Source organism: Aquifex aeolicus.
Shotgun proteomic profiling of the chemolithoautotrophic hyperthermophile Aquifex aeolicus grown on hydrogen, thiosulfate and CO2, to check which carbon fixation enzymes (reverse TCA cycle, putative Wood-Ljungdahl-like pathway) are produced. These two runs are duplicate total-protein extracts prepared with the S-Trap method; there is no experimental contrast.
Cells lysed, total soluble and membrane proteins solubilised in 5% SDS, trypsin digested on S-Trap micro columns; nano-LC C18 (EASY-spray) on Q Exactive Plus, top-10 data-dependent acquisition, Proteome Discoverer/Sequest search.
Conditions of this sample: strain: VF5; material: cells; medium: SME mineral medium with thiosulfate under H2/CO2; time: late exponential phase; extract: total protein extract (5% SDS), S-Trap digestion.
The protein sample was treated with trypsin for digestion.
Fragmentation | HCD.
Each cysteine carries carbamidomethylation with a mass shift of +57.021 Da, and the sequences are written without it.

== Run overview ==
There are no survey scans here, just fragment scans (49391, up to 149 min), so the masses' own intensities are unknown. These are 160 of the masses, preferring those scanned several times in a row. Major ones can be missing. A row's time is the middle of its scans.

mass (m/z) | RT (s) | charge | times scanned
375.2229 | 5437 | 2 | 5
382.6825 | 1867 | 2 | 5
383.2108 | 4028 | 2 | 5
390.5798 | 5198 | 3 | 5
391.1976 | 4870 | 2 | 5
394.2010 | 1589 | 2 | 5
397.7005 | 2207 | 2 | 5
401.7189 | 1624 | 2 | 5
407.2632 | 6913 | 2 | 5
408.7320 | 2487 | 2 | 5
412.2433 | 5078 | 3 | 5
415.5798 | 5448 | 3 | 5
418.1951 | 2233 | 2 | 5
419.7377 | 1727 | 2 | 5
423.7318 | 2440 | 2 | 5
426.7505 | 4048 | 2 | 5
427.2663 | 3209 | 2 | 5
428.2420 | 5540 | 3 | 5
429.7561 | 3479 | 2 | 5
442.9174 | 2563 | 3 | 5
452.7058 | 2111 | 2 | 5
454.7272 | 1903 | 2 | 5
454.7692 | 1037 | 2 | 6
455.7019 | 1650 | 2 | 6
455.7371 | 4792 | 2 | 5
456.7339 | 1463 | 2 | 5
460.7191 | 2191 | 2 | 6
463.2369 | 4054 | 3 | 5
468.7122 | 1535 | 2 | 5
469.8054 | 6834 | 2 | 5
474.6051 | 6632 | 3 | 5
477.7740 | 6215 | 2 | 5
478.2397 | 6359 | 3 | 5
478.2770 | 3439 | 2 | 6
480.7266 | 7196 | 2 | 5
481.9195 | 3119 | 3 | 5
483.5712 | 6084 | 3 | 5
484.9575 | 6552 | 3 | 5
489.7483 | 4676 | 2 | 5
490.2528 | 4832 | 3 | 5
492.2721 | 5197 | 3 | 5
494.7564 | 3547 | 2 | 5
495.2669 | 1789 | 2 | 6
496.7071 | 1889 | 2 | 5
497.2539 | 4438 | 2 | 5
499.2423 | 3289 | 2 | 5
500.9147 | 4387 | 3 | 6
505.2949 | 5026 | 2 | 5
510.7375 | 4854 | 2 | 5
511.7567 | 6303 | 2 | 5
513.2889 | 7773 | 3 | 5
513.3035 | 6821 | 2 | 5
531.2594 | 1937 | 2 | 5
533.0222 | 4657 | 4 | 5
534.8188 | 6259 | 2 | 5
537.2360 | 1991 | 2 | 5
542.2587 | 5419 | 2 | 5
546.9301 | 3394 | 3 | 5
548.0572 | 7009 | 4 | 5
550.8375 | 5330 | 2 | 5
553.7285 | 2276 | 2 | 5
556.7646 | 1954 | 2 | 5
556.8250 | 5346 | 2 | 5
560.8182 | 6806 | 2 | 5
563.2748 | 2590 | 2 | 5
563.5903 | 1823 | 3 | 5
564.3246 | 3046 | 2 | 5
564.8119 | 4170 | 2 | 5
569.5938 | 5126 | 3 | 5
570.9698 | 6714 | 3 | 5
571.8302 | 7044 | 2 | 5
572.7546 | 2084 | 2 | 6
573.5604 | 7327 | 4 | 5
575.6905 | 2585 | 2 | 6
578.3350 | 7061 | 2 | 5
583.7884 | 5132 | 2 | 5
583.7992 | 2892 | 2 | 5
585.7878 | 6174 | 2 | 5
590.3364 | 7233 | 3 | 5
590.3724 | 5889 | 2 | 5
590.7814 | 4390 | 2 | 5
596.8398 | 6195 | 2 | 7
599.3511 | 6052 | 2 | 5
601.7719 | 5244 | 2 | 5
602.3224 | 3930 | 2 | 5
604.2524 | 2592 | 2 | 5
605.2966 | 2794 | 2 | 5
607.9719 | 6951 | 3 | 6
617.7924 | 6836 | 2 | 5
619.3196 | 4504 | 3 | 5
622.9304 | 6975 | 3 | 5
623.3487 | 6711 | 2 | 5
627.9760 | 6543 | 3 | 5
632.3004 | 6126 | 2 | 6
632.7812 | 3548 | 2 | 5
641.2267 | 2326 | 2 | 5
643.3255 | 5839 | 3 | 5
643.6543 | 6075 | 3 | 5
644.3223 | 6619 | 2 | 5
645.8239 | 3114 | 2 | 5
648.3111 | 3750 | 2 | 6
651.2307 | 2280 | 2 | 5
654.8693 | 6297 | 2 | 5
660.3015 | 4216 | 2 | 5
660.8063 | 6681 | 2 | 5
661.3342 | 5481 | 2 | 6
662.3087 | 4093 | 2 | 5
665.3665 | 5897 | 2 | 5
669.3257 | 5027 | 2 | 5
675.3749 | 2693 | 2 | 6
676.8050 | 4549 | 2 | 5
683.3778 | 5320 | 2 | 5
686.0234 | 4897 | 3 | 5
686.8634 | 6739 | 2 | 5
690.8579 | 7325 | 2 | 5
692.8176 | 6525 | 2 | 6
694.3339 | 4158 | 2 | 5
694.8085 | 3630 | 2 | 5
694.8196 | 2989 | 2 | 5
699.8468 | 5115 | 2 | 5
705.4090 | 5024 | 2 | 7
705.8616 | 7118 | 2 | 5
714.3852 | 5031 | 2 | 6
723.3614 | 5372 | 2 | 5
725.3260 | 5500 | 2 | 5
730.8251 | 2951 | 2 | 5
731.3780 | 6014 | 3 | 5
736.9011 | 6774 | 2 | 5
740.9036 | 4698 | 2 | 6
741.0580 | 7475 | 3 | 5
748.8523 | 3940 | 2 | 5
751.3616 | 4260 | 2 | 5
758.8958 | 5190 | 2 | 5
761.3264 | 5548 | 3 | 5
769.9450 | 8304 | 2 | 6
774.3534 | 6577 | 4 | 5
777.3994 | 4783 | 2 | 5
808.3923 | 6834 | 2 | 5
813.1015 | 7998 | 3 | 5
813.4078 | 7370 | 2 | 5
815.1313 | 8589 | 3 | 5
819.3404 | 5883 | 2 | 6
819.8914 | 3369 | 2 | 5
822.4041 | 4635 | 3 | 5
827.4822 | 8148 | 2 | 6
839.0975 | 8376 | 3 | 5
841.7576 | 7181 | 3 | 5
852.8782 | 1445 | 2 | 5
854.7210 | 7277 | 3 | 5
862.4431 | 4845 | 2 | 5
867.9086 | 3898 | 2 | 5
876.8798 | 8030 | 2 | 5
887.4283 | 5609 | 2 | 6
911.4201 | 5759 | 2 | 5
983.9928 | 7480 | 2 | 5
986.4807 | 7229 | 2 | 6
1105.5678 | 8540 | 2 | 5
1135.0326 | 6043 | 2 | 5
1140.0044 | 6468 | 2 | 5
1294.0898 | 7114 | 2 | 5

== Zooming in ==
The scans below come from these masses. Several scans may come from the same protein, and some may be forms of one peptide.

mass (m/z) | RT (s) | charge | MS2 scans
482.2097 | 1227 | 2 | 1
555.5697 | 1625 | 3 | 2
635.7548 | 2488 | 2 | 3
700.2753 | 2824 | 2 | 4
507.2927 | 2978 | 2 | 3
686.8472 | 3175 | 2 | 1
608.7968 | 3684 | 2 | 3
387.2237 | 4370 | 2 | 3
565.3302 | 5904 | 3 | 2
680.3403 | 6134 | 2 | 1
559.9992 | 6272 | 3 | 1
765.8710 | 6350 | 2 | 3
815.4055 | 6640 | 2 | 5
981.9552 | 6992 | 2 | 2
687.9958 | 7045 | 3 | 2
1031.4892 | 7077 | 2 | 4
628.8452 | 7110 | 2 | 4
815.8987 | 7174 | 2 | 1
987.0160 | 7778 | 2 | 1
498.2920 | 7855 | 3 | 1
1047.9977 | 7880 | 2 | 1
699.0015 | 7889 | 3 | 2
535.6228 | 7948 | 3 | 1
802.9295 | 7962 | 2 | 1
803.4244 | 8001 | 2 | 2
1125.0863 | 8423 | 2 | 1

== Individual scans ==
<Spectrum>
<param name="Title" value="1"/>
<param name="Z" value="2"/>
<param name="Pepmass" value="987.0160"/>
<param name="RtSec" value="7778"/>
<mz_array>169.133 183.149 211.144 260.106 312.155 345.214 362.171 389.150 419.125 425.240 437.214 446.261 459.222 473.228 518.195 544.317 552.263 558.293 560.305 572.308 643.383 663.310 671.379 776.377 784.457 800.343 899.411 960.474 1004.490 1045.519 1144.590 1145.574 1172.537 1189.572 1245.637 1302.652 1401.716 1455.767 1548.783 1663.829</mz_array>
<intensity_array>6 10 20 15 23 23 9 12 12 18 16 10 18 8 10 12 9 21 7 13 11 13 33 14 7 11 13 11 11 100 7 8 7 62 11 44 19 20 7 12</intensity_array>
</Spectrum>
Likeliest peptide: LPVDFVIGQEVSENTPTK - 0.99
From: Phosphoglycerate kinase (pgk, O66519)
Annotation: 345.214 = y3; 446.261 = y4; 560.305 = y5; 776.377 = y7; 1004.490 = y9; 1189.572 = y11; 1302.652 = y12; 1401.716 = y13; 1548.783 = y14; 1663.829 = y15; 211.144 = b2; 425.240 = b4; 572.308 = b5; 671.379 = b6; 784.457 = b7; 1172.537 = y11-NH3; 183.149 = a2; 544.317 = a5; 643.383 = a6; 312.155 = int(PVD); 362.171 = int(VDF); 459.222 = int(PVDF); 558.293 = int(PVDFV)

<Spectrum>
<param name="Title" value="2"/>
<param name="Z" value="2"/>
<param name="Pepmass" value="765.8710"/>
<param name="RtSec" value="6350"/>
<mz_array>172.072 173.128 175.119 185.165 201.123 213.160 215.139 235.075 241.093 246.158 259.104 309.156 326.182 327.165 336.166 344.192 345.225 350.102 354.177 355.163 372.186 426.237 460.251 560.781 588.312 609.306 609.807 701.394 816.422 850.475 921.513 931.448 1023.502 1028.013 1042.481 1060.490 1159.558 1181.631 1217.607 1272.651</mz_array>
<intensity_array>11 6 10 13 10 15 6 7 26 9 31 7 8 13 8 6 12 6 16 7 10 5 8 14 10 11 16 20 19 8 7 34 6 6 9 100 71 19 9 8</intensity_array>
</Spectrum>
Likeliest peptide: GNSLVEDDLQDVAR - 0.99
From: Phosphoglycerate kinase (pgk, O66519)
Annotation: 175.119 = y1; 246.158 = y2; 345.225 = y3; 460.251 = y4; 588.312 = y5; 701.394 = y6; 816.422 = y7; 931.448 = y8; 1060.490 = y9; 1159.558 = y10; 1272.651 = y11; 172.072 = b2; 259.104 = b3; 372.186 = b4; 1042.481 = y9-H2O; 241.093 = b3-H2O; 354.177 = b4-H2O; 355.163 = b4-NH3; 344.192 = a4; 173.128 = int(SL-CO); 185.165 = int(LV-CO); 201.123 = int(SL); 213.160 = int(LV)

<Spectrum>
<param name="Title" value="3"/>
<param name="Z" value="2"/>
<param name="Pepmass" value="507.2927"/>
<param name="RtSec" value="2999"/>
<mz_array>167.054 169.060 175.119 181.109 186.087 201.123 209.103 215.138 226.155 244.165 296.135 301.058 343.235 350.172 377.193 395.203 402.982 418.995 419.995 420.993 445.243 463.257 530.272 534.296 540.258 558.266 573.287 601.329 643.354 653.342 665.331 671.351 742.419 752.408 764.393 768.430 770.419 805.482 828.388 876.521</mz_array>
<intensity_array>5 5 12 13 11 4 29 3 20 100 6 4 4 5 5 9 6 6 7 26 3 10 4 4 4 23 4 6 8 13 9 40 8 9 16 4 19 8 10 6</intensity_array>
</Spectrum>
Likeliest peptide: HASVYLVPK - 0.99
From: Phosphoglycerate kinase (pgk, O66519)
Annotation: 244.165 = y2; 343.235 = y3; 805.482 = y7; 876.521 = y8; 209.103 = b2; 296.135 = b3; 395.203 = b4; 558.266 = b5; 671.351 = b6; 770.419 = b7; 226.155 = y2-H2O; 377.193 = b4-H2O; 540.258 = b5-H2O; 653.342 = b6-H2O; 752.408 = b7-H2O; 181.109 = a2; 530.272 = a5; 643.354 = a6; 742.419 = a7; 350.172 = int(SVY); 463.257 = int(SVYL)

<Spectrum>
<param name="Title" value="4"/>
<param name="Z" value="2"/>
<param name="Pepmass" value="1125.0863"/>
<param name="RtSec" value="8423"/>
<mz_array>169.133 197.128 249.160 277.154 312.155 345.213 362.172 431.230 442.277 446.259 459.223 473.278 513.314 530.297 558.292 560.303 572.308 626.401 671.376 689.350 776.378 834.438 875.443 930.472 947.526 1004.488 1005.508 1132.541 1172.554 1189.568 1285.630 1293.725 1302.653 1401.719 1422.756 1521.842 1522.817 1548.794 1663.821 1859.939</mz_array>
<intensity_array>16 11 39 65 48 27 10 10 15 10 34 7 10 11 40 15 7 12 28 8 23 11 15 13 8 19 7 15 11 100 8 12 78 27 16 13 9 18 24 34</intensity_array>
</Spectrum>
Against scan 1, the neutral mass is about 276.14 Da heavier. Recurring here: scan 1's y5, y7, y9, y11, y12, y13, y14 and y15. Shifted by that mass: scan 1's b6 to 947.526 (b8 here).
Likeliest peptide: LYLPVDFVIGQEVSENTPTK - 0.99
From: Phosphoglycerate kinase (pgk, O66519)
Annotation: 345.213 = y3; 446.259 = y4; 560.303 = y5; 689.350 = y6; 776.378 = y7; 875.443 = y8; 1004.488 = y9; 1132.541 = y10; 1189.568 = y11; 1302.653 = y12; 1401.719 = y13; 1548.794 = y14; 1663.821 = y15; 1859.939 = y17; 930.472 = y17^2; 277.154 = b2; 947.526 = b8; 1285.630 = y12-NH3; 249.160 = a2; 169.133 = int(PV-CO); 197.128 = int(PV); 312.155 = int(PVD); 362.172 = int(VDF); 459.223 = int(PVDF); 473.278 = int(YLPV); 558.292 = int(PVDFV); 671.376 = int(PVDFVI)

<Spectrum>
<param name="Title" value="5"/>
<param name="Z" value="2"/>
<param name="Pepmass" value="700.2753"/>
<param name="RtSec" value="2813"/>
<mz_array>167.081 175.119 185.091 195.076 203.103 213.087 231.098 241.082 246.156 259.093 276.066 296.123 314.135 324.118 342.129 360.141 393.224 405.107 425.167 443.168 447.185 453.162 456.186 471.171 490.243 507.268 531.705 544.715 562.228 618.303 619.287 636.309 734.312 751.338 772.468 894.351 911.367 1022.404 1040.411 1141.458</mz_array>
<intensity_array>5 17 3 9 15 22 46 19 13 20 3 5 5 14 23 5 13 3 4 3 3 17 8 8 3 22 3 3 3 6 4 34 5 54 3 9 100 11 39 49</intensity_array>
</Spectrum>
Likeliest peptide: EETECDENFAR - 0.99
From: Phosphoglycerate kinase (pgk, O66519)
Annotation: 175.119 = y1; 246.156 = y2; 393.224 = y3; 507.268 = y4; 636.309 = y5; 751.338 = y6; 911.367 = y7; 456.186 = y7^2; 1040.411 = y8; 1141.458 = y9; 259.093 = b2; 360.141 = b3; 490.243 = y4-NH3; 618.303 = y5-H2O; 619.287 = y5-NH3; 734.312 = y6-NH3; 447.185 = y7-H2O^2; 1022.404 = y8-H2O; 562.228 = y9-H2O^2; 241.082 = b2-H2O; 342.129 = b3-H2O; 471.171 = b4-H2O; 231.098 = a2; 276.066 = int(CD); 405.107 = int(ECD)

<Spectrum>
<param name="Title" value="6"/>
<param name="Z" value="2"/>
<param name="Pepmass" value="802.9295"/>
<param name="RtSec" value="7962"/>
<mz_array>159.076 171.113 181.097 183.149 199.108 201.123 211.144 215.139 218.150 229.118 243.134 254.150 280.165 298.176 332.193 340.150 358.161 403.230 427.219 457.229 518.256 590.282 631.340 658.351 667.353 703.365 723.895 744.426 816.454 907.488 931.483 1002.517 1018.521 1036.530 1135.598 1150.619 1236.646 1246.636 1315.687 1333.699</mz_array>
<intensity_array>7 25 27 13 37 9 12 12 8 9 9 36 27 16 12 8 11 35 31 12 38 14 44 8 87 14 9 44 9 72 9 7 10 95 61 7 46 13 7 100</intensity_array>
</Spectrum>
Likeliest peptide: ASLPTVEYLLDANAK - 0.99
From: Phosphoglycerate kinase (pgk, O66519)
Annotation: 218.150 = y2; 332.193 = y3; 403.230 = y4; 518.256 = y5; 631.340 = y6; 744.426 = y7; 907.488 = y8; 1036.530 = y9; 1135.598 = y10; 1236.646 = y11; 1333.699 = y12; 667.353 = y12^2; 723.895 = y13^2; 159.076 = b2; 201.123 = y2-NH3; 1018.521 = y9-H2O; 1315.687 = y12-H2O; 658.351 = y12-H2O^2; 254.150 = b3-H2O; 171.113 = int(PT-CO); 181.097 = int(PT-H2O); 183.149 = int(LP-CO); 199.108 = int(PT); 211.144 = int(LP); 229.118 = int(VE); 280.165 = int(SLP-H2O); 298.176 = int(SLP); 427.219 = int(PTVE); 590.282 = int(PTVEY); 703.365 = int(PTVEYL)

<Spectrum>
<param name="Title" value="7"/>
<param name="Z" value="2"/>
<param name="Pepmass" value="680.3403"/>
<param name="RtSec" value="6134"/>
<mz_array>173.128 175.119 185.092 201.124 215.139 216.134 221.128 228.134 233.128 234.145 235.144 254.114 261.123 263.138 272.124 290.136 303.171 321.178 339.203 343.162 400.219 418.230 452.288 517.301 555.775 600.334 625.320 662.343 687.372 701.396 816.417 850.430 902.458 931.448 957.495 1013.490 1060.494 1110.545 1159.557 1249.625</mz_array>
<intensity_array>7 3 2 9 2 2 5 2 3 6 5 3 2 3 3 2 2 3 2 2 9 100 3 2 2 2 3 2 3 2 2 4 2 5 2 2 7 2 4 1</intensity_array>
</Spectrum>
Against scan 2, the neutral mass is about 171.06 Da lighter. Recurring here: that scan's y1, y6, y7, y8, y9 and y10. Shifted by that mass: that scan's b4 to 201.124 (b2 here).
Likeliest peptide: SLVEDDLQDVAR - 0.99
From: Phosphoglycerate kinase (pgk, O66519)
Annotation: 175.119 = y1; 701.396 = y6; 816.417 = y7; 931.448 = y8; 1060.494 = y9; 1159.557 = y10; 201.124 = b2; 173.128 = a2

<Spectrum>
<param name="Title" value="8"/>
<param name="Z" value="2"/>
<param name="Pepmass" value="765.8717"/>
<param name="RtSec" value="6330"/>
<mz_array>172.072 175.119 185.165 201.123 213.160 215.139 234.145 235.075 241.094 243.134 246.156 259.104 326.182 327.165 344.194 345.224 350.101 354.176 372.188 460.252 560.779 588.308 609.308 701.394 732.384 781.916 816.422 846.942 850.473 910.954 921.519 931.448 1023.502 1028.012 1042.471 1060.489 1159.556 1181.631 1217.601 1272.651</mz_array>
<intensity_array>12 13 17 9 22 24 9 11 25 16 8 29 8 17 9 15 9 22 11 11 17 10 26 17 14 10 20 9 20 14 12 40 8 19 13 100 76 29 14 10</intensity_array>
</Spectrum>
The same precursor as scan 2 and at about the same time. Recurring here: scan 2's y4, y5, y6, y7, y8, y9, y10 and y11.
Likeliest peptide: GNSLVEDDLQDVAR - 0.99
From: Phosphoglycerate kinase (pgk, O66519)
Annotation: 175.119 = y1; 246.156 = y2; 345.224 = y3; 460.252 = y4; 588.308 = y5; 701.394 = y6; 816.422 = y7; 931.448 = y8; 1060.489 = y9; 1159.556 = y10; 1272.651 = y11; 172.072 = b2; 259.104 = b3; 372.188 = b4; 1042.471 = y9-H2O; 241.094 = b3-H2O; 354.176 = b4-H2O; 344.194 = a4; 185.165 = int(LV-CO); 201.123 = int(SL); 213.160 = int(LV)

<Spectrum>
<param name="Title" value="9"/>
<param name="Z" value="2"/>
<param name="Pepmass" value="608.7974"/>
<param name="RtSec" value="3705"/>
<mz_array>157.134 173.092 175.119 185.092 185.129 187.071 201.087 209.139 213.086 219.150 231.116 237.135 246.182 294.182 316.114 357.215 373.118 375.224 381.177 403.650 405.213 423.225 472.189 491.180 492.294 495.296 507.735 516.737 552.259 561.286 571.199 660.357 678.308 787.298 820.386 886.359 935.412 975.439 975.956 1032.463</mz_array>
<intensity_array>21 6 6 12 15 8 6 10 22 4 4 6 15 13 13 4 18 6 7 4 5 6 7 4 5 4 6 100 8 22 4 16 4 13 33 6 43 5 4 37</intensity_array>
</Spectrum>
Likeliest peptide: LAPDCVGEEVK - 0.99
From: Phosphoglycerate kinase (pgk, O66519)
Annotation: 246.182 = y2; 375.224 = y3; 561.286 = y5; 660.357 = y6; 820.386 = y7; 935.412 = y8; 1032.463 = y9; 516.737 = y9^2; 552.259 = y10^2; 185.129 = b2; 357.215 = y3-H2O; 507.735 = y9-H2O^2; 157.134 = a2; 185.092 = int(PD-CO); 187.071 = int(GE); 213.086 = int(PD); 316.114 = int(GEE); 373.118 = int(PDC); 472.189 = int(PDCV)

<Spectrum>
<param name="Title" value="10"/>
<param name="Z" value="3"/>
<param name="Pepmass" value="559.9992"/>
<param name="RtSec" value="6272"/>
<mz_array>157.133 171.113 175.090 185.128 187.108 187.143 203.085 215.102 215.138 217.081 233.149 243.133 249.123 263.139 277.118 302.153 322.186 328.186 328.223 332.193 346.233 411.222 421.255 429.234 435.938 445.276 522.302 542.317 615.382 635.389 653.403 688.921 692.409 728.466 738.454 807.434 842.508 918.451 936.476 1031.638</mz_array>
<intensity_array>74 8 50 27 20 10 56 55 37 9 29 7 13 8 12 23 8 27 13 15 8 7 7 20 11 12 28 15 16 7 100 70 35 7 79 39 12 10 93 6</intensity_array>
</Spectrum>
Likeliest peptide: AMVAPQRPVVAILGGAK - 0.90
From: Phosphoglycerate kinase (pgk, O66519)
Annotation: 332.193 = y4; 445.276 = y5; 728.466 = y8; 653.403 = y13^2; 688.921 = y14^2; 738.454 = y15^2; 203.085 = b2; 302.153 = b3; 175.090 = a2

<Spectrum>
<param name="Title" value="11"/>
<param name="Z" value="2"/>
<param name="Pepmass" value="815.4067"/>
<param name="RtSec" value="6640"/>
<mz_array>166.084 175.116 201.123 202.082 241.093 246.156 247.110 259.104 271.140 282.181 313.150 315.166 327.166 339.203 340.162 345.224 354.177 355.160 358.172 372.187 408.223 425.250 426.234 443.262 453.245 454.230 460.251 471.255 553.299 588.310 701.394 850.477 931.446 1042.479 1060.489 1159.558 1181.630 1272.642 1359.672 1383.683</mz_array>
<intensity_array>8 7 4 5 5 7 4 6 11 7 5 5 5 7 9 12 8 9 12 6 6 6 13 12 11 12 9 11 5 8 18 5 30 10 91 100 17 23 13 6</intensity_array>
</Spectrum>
Against scan 8, this peptide measures about 99.07 Da heavier. The peaks in common include that scan's y3, y4, y5, y6, y8, y9, y10 and y11. Moved by the same mass: that scan's b2 to 271.140 (b3 here), b3 to 358.172 (b4 here), b4 to 471.255 (b5 here).
Likeliest peptide: VGNSLVEDDLQDVAR - 0.99
From: Phosphoglycerate kinase (pgk, O66519)
Annotation: 175.116 = y1; 246.156 = y2; 345.224 = y3; 460.251 = y4; 588.310 = y5; 701.394 = y6; 931.446 = y8; 1060.489 = y9; 1159.558 = y10; 1272.642 = y11; 1359.672 = y12; 271.140 = b3; 358.172 = b4; 471.255 = b5; 1042.479 = y9-H2O; 340.162 = b4-H2O; 453.245 = b5-H2O; 454.230 = b5-NH3; 553.299 = b6-NH3; 443.262 = a5; 201.123 = int(SL); 202.082 = int(NS); 241.093 = int(GNS-H2O); 259.104 = int(GNS); 315.166 = int(NSL); 372.187 = int(GNSL)

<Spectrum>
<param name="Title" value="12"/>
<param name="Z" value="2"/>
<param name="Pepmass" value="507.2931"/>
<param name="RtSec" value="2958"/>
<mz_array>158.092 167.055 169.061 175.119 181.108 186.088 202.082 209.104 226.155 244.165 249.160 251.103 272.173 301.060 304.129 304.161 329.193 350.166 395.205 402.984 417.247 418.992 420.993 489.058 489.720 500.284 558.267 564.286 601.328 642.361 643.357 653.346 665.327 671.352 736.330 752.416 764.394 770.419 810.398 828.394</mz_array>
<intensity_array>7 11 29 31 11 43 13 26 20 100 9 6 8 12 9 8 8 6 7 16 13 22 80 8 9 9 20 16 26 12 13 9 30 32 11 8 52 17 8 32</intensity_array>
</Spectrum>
The same precursor as scan 3. Recurring here: scan 3's b2, b4, b5, b6, b7 and y2.
Likeliest peptide: HASVYLVPK - 0.99
From: Phosphoglycerate kinase (pgk, O66519)
Annotation: 244.165 = y2; 209.104 = b2; 395.205 = b4; 558.267 = b5; 671.352 = b6; 770.419 = b7; 226.155 = y2-H2O; 653.346 = b6-H2O; 752.416 = b7-H2O; 181.108 = a2; 643.357 = a6

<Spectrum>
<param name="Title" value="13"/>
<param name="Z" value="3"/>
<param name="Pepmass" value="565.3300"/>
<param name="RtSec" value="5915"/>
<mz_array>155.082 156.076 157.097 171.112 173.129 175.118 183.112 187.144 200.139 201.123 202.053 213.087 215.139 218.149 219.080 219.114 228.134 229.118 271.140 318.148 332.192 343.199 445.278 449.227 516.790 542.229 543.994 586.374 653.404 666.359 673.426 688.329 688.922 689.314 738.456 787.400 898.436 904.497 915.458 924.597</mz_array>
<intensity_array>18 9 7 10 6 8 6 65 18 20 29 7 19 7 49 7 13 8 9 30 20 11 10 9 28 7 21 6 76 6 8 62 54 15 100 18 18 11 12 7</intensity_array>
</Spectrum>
Compared with scan 10, the neutral mass is about 15.99 Da heavier. Recurring here: scan 10's y4, y5, y13^2, y14^2 and y15^2. Moved by the same mass: that scan's b2 to 219.080, b3 to 318.148.
Likeliest peptide: AM[Oxidation]VAPQRPVVAILGGAK - 0.90
From: Phosphoglycerate kinase (pgk, O66519)
Annotation: 218.149 = y2; 332.192 = y4; 445.278 = y5; 653.404 = y13^2; 688.922 = y14^2; 738.456 = y15^2; 219.080 = b2; 318.148 = b3; 200.139 = y2-H2O; 201.123 = y2-NH3; 155.082 = b2-CH4SO; 543.994 = p-CH4SO^3; 171.112 = int(VA); 228.134 = int(LGG)
Looks chimeric with: TLQVPWEEK (2+, m/z 565.30): 215.139 = b2; 343.199 = b3; 688.329 = y5; 787.400 = y6; 915.458 = y7

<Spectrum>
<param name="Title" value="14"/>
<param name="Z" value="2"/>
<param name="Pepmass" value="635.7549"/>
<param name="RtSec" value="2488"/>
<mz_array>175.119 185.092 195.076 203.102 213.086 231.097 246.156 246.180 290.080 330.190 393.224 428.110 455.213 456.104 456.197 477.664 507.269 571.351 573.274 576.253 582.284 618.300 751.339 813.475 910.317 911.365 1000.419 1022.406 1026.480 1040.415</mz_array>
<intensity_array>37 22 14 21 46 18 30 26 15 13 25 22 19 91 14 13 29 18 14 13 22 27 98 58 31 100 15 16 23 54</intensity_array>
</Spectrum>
Compared with scan 5, this peptide measures about 129.04 Da lighter. Shared peaks include that scan's y1, y2, y3, y4, y6, y7 and y8. Moved by the same mass: scan 5's b3 to 231.097 (b2 here).
Likeliest peptide: ETECDENFAR - 0.99
From: Phosphoglycerate kinase (pgk, O66519)
Annotation: 175.119 = y1; 246.156 = y2; 393.224 = y3; 507.269 = y4; 751.339 = y6; 911.365 = y7; 1040.415 = y8; 231.097 = b2; 618.300 = y5-H2O; 1022.406 = y8-H2O; 213.086 = b2-H2O; 203.102 = a2; 290.080 = int(EC)

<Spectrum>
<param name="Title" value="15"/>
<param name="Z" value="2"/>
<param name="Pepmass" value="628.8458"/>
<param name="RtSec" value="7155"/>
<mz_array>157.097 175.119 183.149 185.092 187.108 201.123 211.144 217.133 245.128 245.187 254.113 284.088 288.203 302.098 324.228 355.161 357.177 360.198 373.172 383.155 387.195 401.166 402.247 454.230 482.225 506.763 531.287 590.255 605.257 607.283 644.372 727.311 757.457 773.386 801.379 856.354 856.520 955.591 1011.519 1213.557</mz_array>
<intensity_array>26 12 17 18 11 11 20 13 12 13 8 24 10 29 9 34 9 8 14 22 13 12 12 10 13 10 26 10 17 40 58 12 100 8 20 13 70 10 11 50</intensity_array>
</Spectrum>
Likeliest peptide: EGDVVLLENLR - 0.99
From: Phosphoglycerate kinase (pgk, O66519)
Annotation: 175.119 = y1; 288.203 = y2; 402.247 = y3; 531.287 = y4; 644.372 = y5; 757.457 = y6; 856.520 = y7; 955.591 = y8; 302.098 = b3; 401.166 = b4; 284.088 = b3-H2O; 383.155 = b4-H2O; 482.225 = b5-H2O; 373.172 = a4; 357.177 = int(LEN)

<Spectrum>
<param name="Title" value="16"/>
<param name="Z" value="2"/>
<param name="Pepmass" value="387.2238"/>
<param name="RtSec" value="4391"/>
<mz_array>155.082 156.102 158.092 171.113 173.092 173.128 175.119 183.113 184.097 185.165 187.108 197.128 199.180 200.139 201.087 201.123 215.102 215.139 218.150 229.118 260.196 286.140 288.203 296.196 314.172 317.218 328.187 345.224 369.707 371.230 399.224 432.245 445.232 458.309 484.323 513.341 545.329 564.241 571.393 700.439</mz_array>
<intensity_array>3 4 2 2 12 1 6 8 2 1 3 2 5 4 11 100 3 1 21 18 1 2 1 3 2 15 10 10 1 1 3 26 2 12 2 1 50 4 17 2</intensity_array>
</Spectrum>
Likeliest peptide: DLIDVAK - 0.95
From: Phosphoglycerate kinase (pgk, O66519)
Annotation: 218.150 = y2; 317.218 = y3; 432.245 = y4; 545.329 = y5; 229.118 = b2; 200.139 = y2-H2O; 201.123 = a2; 171.113 = int(VA); 187.108 = int(DV-CO); 215.102 = int(DV); 286.140 = int(DVA); 328.187 = int(IDV); 399.224 = int(IDVA)

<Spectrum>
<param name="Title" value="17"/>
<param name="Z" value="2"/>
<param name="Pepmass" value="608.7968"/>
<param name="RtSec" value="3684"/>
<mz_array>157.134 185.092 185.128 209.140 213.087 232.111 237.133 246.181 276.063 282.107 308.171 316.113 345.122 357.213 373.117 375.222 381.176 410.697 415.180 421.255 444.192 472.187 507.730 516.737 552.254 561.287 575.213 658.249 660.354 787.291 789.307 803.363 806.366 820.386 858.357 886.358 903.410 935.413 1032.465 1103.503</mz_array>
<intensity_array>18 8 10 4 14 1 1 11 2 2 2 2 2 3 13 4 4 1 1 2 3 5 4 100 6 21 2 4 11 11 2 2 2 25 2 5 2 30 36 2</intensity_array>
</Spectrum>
Same precursor as scan 9 and at about the same time. Recurring here: that scan's y3, y5, y6, y7, y8, y9, y9^2 and y10^2.
Likeliest peptide: LAPDCVGEEVK - 0.99
From: Phosphoglycerate kinase (pgk, O66519)
Annotation: 246.181 = y2; 375.222 = y3; 561.287 = y5; 660.354 = y6; 820.386 = y7; 410.697 = y7^2; 935.413 = y8; 1032.465 = y9; 516.737 = y9^2; 1103.503 = y10; 552.254 = y10^2; 185.128 = b2; 357.213 = y3-H2O; 803.363 = y7-NH3; 507.730 = y9-H2O^2; 157.134 = a2; 185.092 = int(PD-CO); 213.087 = int(PD); 276.063 = int(DC); 316.113 = int(GEE); 373.117 = int(PDC); 415.180 = int(VGEE); 472.187 = int(PDCV); 658.249 = int(PDCVGE)

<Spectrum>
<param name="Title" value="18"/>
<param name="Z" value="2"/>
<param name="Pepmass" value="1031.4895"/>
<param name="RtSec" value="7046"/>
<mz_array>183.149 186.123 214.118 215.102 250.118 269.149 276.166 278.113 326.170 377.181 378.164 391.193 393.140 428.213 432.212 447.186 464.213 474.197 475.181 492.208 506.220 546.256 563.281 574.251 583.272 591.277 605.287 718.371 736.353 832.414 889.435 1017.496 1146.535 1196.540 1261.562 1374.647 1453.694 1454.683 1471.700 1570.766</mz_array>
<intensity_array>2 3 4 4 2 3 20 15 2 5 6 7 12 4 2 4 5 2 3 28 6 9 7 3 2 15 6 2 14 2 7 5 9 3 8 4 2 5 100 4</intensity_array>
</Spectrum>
Likeliest peptide: VDYNVPLDEQGNIVDDTR - 0.99
From: Phosphoglycerate kinase (pgk, O66519)
Annotation: 276.166 = y2; 391.193 = y3; 506.220 = y4; 605.287 = y5; 718.371 = y6; 832.414 = y7; 889.435 = y8; 1017.496 = y9; 1146.535 = y10; 1261.562 = y11; 1374.647 = y12; 1471.700 = y13; 736.353 = y13^2; 1570.766 = y14; 215.102 = b2; 378.164 = b3; 492.208 = b4; 591.277 = b5; 1453.694 = y13-H2O; 1454.683 = y13-NH3; 474.197 = b4-H2O; 475.181 = b4-NH3; 574.251 = b5-NH3; 464.213 = a4; 563.281 = a5; 186.123 = int(NV-CO); 214.118 = int(NV); 250.118 = int(YN-CO); 278.113 = int(YN); 326.170 = int(PLD); 377.181 = int(YNV); 393.140 = int(DYN); 583.272 = int(PLDEQ)

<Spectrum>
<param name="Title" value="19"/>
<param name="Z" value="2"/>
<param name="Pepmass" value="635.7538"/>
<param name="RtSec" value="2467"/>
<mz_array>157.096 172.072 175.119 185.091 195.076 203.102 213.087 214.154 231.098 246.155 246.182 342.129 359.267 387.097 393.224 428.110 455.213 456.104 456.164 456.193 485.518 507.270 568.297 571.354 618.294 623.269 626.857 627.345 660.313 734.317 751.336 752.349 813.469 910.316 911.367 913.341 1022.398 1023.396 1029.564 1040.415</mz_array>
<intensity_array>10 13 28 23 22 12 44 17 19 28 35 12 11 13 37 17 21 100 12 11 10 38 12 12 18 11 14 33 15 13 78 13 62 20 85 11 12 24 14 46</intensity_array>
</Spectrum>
Same precursor as scan 14 and at about the same time. The peaks in common include that scan's b2, y1, y2, y3, y4, y6, y7 and y8.
Likeliest peptide: ETECDENFAR - 0.99
From: Phosphoglycerate kinase (pgk, O66519)
Annotation: 175.119 = y1; 246.155 = y2; 393.224 = y3; 507.270 = y4; 751.336 = y6; 911.367 = y7; 456.193 = y7^2; 1040.415 = y8; 231.098 = b2; 618.294 = y5-H2O; 734.317 = y6-NH3; 1022.398 = y8-H2O; 1023.396 = y8-NH3; 213.087 = b2-H2O; 342.129 = b3-H2O; 203.102 = a2

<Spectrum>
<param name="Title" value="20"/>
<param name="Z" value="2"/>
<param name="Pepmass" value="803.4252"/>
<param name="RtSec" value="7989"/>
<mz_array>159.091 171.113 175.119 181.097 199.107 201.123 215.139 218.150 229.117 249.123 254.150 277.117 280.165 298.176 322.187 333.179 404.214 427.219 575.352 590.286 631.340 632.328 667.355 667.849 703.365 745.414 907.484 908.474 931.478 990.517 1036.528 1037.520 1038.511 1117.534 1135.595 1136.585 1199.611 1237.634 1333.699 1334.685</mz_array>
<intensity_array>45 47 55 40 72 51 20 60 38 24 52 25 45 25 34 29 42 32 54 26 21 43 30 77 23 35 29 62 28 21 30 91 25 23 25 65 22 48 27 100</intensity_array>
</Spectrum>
Against scan 6, the neutral mass is about 0.99 Da heavier. The peaks in common include scan 6's y2. Shifted by that mass: that scan's y3 to 333.179, y4 to 404.214, y6 to 632.328, y7 to 745.414, y8 to 908.474.
Likeliest peptide: ASLPTVEYLLDAN[Deamidated]AK - 0.99
From: Phosphoglycerate kinase (pgk, O66519)
Annotation: 218.150 = y2; 333.179 = y3; 404.214 = y4; 632.328 = y6; 745.414 = y7; 908.474 = y8; 1037.520 = y9; 1136.585 = y10; 1237.634 = y11; 1334.685 = y12; 667.849 = y12^2; 201.123 = y2-NH3; 254.150 = b3-H2O; 171.113 = int(PT-CO); 181.097 = int(PT-H2O); 199.107 = int(PT); 229.117 = int(VE); 280.165 = int(SLP-H2O); 298.176 = int(SLP); 427.219 = int(PTVE); 590.286 = int(PTVEY); 703.365 = int(PTVEYL)

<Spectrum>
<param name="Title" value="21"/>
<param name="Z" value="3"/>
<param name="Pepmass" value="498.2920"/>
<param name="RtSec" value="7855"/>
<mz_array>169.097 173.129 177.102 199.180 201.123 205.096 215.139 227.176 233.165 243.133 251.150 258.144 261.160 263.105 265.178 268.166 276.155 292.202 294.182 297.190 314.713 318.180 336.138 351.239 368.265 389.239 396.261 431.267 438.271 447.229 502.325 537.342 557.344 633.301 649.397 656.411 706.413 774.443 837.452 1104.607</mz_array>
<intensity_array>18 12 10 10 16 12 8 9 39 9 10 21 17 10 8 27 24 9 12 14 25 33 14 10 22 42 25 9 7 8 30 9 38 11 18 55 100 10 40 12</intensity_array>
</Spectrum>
Likeliest peptide: FLKPAVMGFLLEK - 0.99
From: Phosphoglycerate kinase (pgk, O66519)
Annotation: 276.155 = y2; 389.239 = y3; 502.325 = y4; 649.397 = y5; 706.413 = y6; 837.452 = y7; 261.160 = b2; 557.344 = b5; 656.411 = b6; 258.144 = y2-H2O; 233.165 = a2; 169.097 = int(PA); 177.102 = int(GF-CO); 199.180 = int(LL-CO); 205.096 = int(GF); 215.139 = int(LE-CO); 227.176 = int(LL); 243.133 = int(LE); 268.166 = int(PAV); 297.190 = int(KPA); 318.180 = int(GFL); 336.138 = int(MGF); 396.261 = int(KPAV); 431.267 = int(GFLL)

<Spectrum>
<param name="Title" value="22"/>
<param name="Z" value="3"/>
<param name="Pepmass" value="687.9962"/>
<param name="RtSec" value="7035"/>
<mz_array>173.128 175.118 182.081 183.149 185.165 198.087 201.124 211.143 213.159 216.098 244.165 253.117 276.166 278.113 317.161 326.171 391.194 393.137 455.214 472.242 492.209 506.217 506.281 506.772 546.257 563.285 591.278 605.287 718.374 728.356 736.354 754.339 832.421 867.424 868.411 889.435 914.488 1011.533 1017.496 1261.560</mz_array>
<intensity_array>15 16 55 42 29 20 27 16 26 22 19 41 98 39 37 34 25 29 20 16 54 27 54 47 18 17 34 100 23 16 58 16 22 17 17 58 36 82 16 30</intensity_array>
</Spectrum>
The same neutral mass as scan 18, at another charge and at about the same time. Recurring here: scan 18's y4, y5, y6, y7, y8, y9, y11 and y13^2.
Likeliest peptide: VDYNVPLDEQGNIVDDTR - 0.99
From: Phosphoglycerate kinase (pgk, O66519)
Annotation: 175.118 = y1; 276.166 = y2; 391.194 = y3; 506.217 = y4; 605.287 = y5; 718.374 = y6; 832.421 = y7; 889.435 = y8; 1017.496 = y9; 1261.560 = y11; 736.354 = y13^2; 492.209 = b4; 591.278 = b5; 563.285 = a5; 183.149 = int(PL-CO); 185.165 = int(IV-CO); 211.143 = int(PL); 213.159 = int(IV); 278.113 = int(YN); 326.171 = int(PLD); 455.214 = int(PLDE)

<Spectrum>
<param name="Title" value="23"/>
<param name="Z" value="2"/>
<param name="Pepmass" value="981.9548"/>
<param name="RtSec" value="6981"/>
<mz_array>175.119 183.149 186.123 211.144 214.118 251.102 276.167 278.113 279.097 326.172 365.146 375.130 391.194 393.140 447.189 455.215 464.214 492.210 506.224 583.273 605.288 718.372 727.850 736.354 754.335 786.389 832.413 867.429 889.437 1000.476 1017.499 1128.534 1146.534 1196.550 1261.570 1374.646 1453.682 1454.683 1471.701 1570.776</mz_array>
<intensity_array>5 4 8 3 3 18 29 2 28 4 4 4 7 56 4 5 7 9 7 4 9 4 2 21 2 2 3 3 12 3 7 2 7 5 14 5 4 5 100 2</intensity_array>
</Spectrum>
Against scan 18, this peptide measures about 99.07 Da lighter. Shared peaks include scan 18's y8, y9, y10, y11, y12, y13, y13^2 and y14. Moved by the same mass: scan 18's b3 to 279.097 (b2 here), b4 to 393.140 (b3 here), b5 to 492.210 (b4 here).
Likeliest peptide: DYNVPLDEQGNIVDDTR - 0.99
From: Phosphoglycerate kinase (pgk, O66519)
Annotation: 175.119 = y1; 276.167 = y2; 391.194 = y3; 506.224 = y4; 605.288 = y5; 718.372 = y6; 832.413 = y7; 889.437 = y8; 1017.499 = y9; 1146.534 = y10; 1261.570 = y11; 1374.646 = y12; 1471.701 = y13; 736.354 = y13^2; 1570.776 = y14; 279.097 = b2; 393.140 = b3; 492.210 = b4; 1000.476 = y9-NH3; 1128.534 = y10-H2O; 1453.682 = y13-H2O; 1454.683 = y13-NH3; 375.130 = b3-H2O; 251.102 = a2; 365.146 = a3; 464.214 = a4; 183.149 = int(PL-CO); 186.123 = int(NV-CO); 211.144 = int(PL); 214.118 = int(NV); 278.113 = int(YN); 326.172 = int(PLD); 455.215 = int(PLDE); 583.273 = int(PLDEQ)

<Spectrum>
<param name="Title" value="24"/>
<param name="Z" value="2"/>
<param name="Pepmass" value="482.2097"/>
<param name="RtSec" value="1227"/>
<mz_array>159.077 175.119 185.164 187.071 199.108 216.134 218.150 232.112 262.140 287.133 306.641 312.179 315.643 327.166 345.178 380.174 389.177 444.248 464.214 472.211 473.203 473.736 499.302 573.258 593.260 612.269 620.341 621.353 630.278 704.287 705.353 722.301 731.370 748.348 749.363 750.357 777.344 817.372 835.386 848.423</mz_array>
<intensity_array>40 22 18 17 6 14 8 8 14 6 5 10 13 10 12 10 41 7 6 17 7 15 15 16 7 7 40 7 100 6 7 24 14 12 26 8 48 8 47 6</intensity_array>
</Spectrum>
Likeliest peptide: DAFGTCHR - 0.99
From: Phosphoglycerate kinase (pgk, O66519)
Annotation: 175.119 = y1; 312.179 = y2; 472.211 = y3; 573.258 = y4; 287.133 = y4^2; 630.278 = y5; 315.643 = y5^2; 777.344 = y6; 389.177 = y6^2; 187.071 = b2; 612.269 = y5-H2O; 306.641 = y5-H2O^2; 380.174 = y6-H2O^2; 159.077 = a2; 473.203 = p-H2O^2

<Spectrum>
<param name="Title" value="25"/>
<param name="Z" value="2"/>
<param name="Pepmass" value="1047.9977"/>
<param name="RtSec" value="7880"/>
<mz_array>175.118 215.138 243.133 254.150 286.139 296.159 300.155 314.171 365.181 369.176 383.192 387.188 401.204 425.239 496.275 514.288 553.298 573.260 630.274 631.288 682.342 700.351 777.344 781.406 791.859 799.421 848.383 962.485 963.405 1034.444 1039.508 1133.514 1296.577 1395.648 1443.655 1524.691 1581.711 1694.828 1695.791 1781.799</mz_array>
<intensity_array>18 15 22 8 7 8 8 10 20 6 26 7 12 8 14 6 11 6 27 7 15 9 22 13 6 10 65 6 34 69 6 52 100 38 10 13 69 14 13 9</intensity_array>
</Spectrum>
Against scan 24, this peptide measures about 1131.58 Da heavier. The peaks in common include that scan's y1, y4, y5 and y6.
Likeliest peptide: ELASLGEVYVADAFGTCHR - 0.99
From: Phosphoglycerate kinase (pgk, O66519)
Annotation: 175.118 = y1; 573.260 = y4; 630.274 = y5; 777.344 = y6; 848.383 = y7; 963.405 = y8; 1034.444 = y9; 1133.514 = y10; 1296.577 = y11; 1395.648 = y12; 1524.691 = y13; 1581.711 = y14; 243.133 = b2; 314.171 = b3; 401.204 = b4; 514.288 = b5; 700.351 = b7; 799.421 = b8; 962.485 = b9; 296.159 = b3-H2O; 383.192 = b4-H2O; 496.275 = b5-H2O; 553.298 = b6-H2O; 682.342 = b7-H2O; 781.406 = b8-H2O; 215.138 = a2; 286.139 = int(GEV); 300.155 = int(LGE); 387.188 = int(SLGE)

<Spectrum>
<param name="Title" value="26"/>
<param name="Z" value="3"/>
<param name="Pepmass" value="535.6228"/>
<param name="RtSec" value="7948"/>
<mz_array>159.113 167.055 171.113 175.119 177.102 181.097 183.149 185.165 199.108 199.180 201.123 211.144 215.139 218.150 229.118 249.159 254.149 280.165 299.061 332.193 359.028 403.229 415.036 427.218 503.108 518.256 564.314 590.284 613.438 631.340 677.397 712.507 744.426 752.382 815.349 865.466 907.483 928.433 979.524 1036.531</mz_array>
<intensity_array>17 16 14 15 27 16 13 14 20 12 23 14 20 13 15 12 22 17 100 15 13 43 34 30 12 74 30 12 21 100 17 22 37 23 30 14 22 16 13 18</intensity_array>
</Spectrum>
The same neutral mass as scan 6, at another charge and at about the same time. The peaks in common include that scan's y2, y3, y4, y5, y6, y7, y8 and y9.
Likeliest peptide: ASLPTVEYLLDANAK - 0.99
From: Phosphoglycerate kinase (pgk, O66519)
Annotation: 218.150 = y2; 332.193 = y3; 403.229 = y4; 518.256 = y5; 631.340 = y6; 744.426 = y7; 907.483 = y8; 1036.531 = y9; 201.123 = y2-NH3; 254.149 = b3-H2O; 427.218 = int(PTVE); 590.284 = int(PTVEY)

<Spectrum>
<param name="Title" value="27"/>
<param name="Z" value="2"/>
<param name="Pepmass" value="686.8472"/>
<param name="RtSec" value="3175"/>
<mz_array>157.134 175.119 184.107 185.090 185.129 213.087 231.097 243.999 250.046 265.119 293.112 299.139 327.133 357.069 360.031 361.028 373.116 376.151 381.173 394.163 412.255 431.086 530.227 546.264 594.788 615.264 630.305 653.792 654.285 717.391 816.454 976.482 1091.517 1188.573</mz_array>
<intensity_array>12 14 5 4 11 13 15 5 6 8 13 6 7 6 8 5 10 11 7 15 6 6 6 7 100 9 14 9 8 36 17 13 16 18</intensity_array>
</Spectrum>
Relative to scan 9, this peptide measures about 156.10 Da heavier. Shared peaks include scan 9's b2. Shifted by that mass: scan 9's y5 to 717.391 (y6 here), y6 to 816.454 (y7 here), y7 to 976.482 (y8 here), y8 to 1091.517 (y9 here), y9 to 1188.573 (y10 here).
Likeliest peptide: LAPDCVGEEVKR - 0.99
From: Phosphoglycerate kinase (pgk, O66519)
Annotation: 175.119 = y1; 717.391 = y6; 816.454 = y7; 976.482 = y8; 1091.517 = y9; 546.264 = y9^2; 1188.573 = y10; 594.788 = y10^2; 630.305 = y11^2; 185.129 = b2; 157.134 = a2; 185.090 = int(PD-CO); 213.087 = int(PD); 373.116 = int(PDC)

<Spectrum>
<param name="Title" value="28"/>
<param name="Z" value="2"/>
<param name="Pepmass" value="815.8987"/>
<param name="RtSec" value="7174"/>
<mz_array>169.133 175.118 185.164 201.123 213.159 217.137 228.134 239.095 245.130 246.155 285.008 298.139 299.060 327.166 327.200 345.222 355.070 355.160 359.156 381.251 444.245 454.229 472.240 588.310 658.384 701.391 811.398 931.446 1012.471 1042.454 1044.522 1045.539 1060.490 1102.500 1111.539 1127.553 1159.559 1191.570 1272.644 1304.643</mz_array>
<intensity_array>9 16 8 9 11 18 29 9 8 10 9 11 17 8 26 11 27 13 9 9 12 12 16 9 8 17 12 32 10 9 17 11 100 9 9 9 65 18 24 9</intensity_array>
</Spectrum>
Against scan 11, this peptide measures about 0.98 Da heavier. Recurring here: that scan's y2, y3, y5, y6, y8, y9, y10 and y11. Shifted by that mass: scan 11's b4 to 359.156, b5 to 472.240.
Likeliest peptide: VGN[Deamidated]SLVEDDLQDVAR - 0.95
From: Phosphoglycerate kinase (pgk, O66519)
Annotation: 175.118 = y1; 246.155 = y2; 345.222 = y3; 588.310 = y5; 701.391 = y6; 931.446 = y8; 1060.490 = y9; 1159.559 = y10; 1272.644 = y11; 359.156 = b4; 472.240 = b5; 454.229 = b5-H2O; 444.245 = a5; 185.164 = int(LV-CO); 201.123 = int(SL); 213.159 = int(LV)

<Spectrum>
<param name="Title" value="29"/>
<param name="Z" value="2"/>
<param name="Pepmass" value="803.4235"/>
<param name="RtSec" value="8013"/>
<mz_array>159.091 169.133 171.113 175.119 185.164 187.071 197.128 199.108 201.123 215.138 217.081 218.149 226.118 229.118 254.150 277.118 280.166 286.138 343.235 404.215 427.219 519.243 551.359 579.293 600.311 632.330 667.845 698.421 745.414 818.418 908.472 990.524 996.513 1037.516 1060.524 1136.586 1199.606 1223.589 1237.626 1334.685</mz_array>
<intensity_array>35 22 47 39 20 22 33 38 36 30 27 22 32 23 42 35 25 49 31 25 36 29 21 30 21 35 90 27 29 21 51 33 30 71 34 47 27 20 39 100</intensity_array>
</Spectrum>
The same precursor as scan 20 and at about the same time. The peaks in common include scan 20's y6, y7, y8, y9, y10, y11, y12 and y12^2.
Likeliest peptide: ASLPTVEYLLDAN[Deamidated]AK - 0.95
From: Phosphoglycerate kinase (pgk, O66519)
Annotation: 218.149 = y2; 404.215 = y4; 519.243 = y5; 632.330 = y6; 745.414 = y7; 908.472 = y8; 1037.516 = y9; 1136.586 = y10; 1237.626 = y11; 1334.685 = y12; 667.845 = y12^2; 201.123 = y2-NH3; 254.150 = b3-H2O; 171.113 = int(PT-CO); 187.071 = int(DA); 199.108 = int(PT); 229.118 = int(VE); 427.219 = int(PTVE)

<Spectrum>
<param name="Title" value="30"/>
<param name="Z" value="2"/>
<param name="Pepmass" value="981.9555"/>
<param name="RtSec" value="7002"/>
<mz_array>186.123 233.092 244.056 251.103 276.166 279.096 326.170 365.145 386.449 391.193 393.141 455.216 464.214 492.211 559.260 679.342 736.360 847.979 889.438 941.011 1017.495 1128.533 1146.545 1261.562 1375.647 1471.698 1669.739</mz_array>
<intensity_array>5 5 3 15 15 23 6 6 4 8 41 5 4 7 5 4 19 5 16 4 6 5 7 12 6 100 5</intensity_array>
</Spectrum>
The same precursor as scan 23 and at about the same time. Recurring here: scan 23's y2, y3, y8, y9, y10, y11, y13 and y13^2.
Likeliest peptide: DYNVPLDEQGNIVDDTR - 0.99
From: Phosphoglycerate kinase (pgk, O66519)
Annotation: 276.166 = y2; 391.193 = y3; 889.438 = y8; 1017.495 = y9; 1146.545 = y10; 1261.562 = y11; 1471.698 = y13; 736.360 = y13^2; 279.096 = b2; 393.141 = b3; 492.211 = b4; 1128.533 = y10-H2O; 1669.739 = b15-H2O; 251.103 = a2; 365.145 = a3; 464.214 = a4; 326.170 = int(PLD); 455.216 = int(PLDE)

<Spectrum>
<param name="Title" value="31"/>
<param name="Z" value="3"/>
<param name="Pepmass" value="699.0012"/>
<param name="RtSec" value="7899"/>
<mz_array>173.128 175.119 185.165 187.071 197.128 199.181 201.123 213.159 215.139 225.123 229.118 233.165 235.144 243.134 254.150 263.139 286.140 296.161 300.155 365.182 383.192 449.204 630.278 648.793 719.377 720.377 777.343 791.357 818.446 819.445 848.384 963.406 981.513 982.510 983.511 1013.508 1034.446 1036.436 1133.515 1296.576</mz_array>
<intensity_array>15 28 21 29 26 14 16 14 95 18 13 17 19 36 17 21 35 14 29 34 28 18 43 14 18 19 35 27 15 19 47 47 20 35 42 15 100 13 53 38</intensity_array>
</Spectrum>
The same neutral mass as scan 25, in a different charge state and at about the same time. Shared peaks include that scan's y1, y5, y6, y7, y8, y9, y10 and y11.
Likeliest peptide: ELASLGEVYVADAFGTCHR - 0.99
From: Phosphoglycerate kinase (pgk, O66519)
Annotation: 175.119 = y1; 630.278 = y5; 777.343 = y6; 848.384 = y7; 963.406 = y8; 1034.446 = y9; 1133.515 = y10; 1296.576 = y11; 648.793 = y11^2; 791.357 = y14^2; 243.134 = b2; 225.123 = b2-H2O; 296.161 = b3-H2O; 383.192 = b4-H2O; 215.139 = a2; 173.128 = int(SL-CO); 187.071 = int(GE); 201.123 = int(SL); 229.118 = int(EV); 235.144 = int(VY-CO); 263.139 = int(VY); 286.140 = int(GEV); 300.155 = int(LGE); 449.204 = int(GEVY)

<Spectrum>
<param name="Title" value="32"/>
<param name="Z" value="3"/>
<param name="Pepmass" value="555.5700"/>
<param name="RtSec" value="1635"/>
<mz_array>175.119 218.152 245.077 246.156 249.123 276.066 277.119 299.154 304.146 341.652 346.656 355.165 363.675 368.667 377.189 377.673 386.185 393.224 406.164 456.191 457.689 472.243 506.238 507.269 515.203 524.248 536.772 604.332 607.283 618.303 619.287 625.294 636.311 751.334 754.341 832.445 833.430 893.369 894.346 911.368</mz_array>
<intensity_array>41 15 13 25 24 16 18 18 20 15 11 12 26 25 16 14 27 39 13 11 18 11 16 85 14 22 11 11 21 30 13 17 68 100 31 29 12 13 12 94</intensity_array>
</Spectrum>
Compared with scan 5, this peptide measures about 265.15 Da heavier. The peaks in common include that scan's y1, y2, y3, y4, y5, y6, y7 and y7^2. Shifted by that mass: that scan's b2 to 524.248 (b4 here), b3 to 625.294 (b5 here).
Likeliest peptide: HKEETECDENFAR - 0.99
From: Phosphoglycerate kinase (pgk, O66519)
Annotation: 175.119 = y1; 246.156 = y2; 393.224 = y3; 507.269 = y4; 636.311 = y5; 751.334 = y6; 911.368 = y7; 456.191 = y7^2; 524.248 = b4; 625.294 = b5; 754.341 = b6; 377.673 = b6^2; 457.689 = b7^2; 515.203 = b8^2; 618.303 = y5-H2O; 619.287 = y5-NH3; 893.369 = y7-H2O; 894.346 = y7-NH3; 377.189 = b3-H2O; 506.238 = b4-H2O; 607.283 = b5-H2O; 304.146 = b5-H2O^2; 368.667 = b6-H2O^2; 245.077 = int(DE); 276.066 = int(CD)

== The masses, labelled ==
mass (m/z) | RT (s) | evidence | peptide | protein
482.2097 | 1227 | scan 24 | DAFGTCHR | pgk
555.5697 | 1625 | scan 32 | HKEETECDENFAR | pgk
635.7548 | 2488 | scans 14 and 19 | ETECDENFAR | pgk
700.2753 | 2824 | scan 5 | EETECDENFAR | pgk
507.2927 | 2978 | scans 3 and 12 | HASVYLVPK | pgk
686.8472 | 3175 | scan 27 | LAPDCVGEEVKR | pgk
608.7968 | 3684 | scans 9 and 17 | LAPDCVGEEVK | pgk
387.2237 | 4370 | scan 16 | DLIDVAK | pgk
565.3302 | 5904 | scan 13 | AM[Oxidation]VAPQRPVVAILGGAK | pgk
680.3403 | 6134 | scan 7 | SLVEDDLQDVAR | pgk
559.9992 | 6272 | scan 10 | AMVAPQRPVVAILGGAK | pgk
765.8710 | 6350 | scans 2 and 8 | GNSLVEDDLQDVAR | pgk
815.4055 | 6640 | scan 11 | VGNSLVEDDLQDVAR | pgk
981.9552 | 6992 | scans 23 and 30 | DYNVPLDEQGNIVDDTR | pgk
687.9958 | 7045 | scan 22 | VDYNVPLDEQGNIVDDTR | pgk
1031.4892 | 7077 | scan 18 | VDYNVPLDEQGNIVDDTR | pgk
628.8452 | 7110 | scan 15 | EGDVVLLENLR | pgk
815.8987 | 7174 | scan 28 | VGN[Deamidated]SLVEDDLQDVAR | pgk
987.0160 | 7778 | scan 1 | LPVDFVIGQEVSENTPTK | pgk
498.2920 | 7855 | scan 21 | FLKPAVMGFLLEK | pgk
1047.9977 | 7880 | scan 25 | ELASLGEVYVADAFGTCHR | pgk
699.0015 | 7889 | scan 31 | ELASLGEVYVADAFGTCHR | pgk
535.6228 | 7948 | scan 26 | ASLPTVEYLLDANAK | pgk
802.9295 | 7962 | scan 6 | ASLPTVEYLLDANAK | pgk
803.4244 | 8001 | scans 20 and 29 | ASLPTVEYLLDAN[Deamidated]AK | pgk
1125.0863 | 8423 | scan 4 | LYLPVDFVIGQEVSENTPTK | pgk

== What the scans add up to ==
- Scans 1, 2, 3, 4, 5, 6, 7, 8, 9, 10, 11, 12, 13, 14, 15, 16, 17, 18, 19, 20, 21, 22, 23, 24, 25, 26, 27, 28, 29, 30, 31 and 32: 20 peptides of Phosphoglycerate kinase (pgk, O66519). These scans cover residues 21-38, 41-55, 91-102, 109-119, 121-152, 154-175, 183-199, 235-256 and 262-281 of its 397 residues.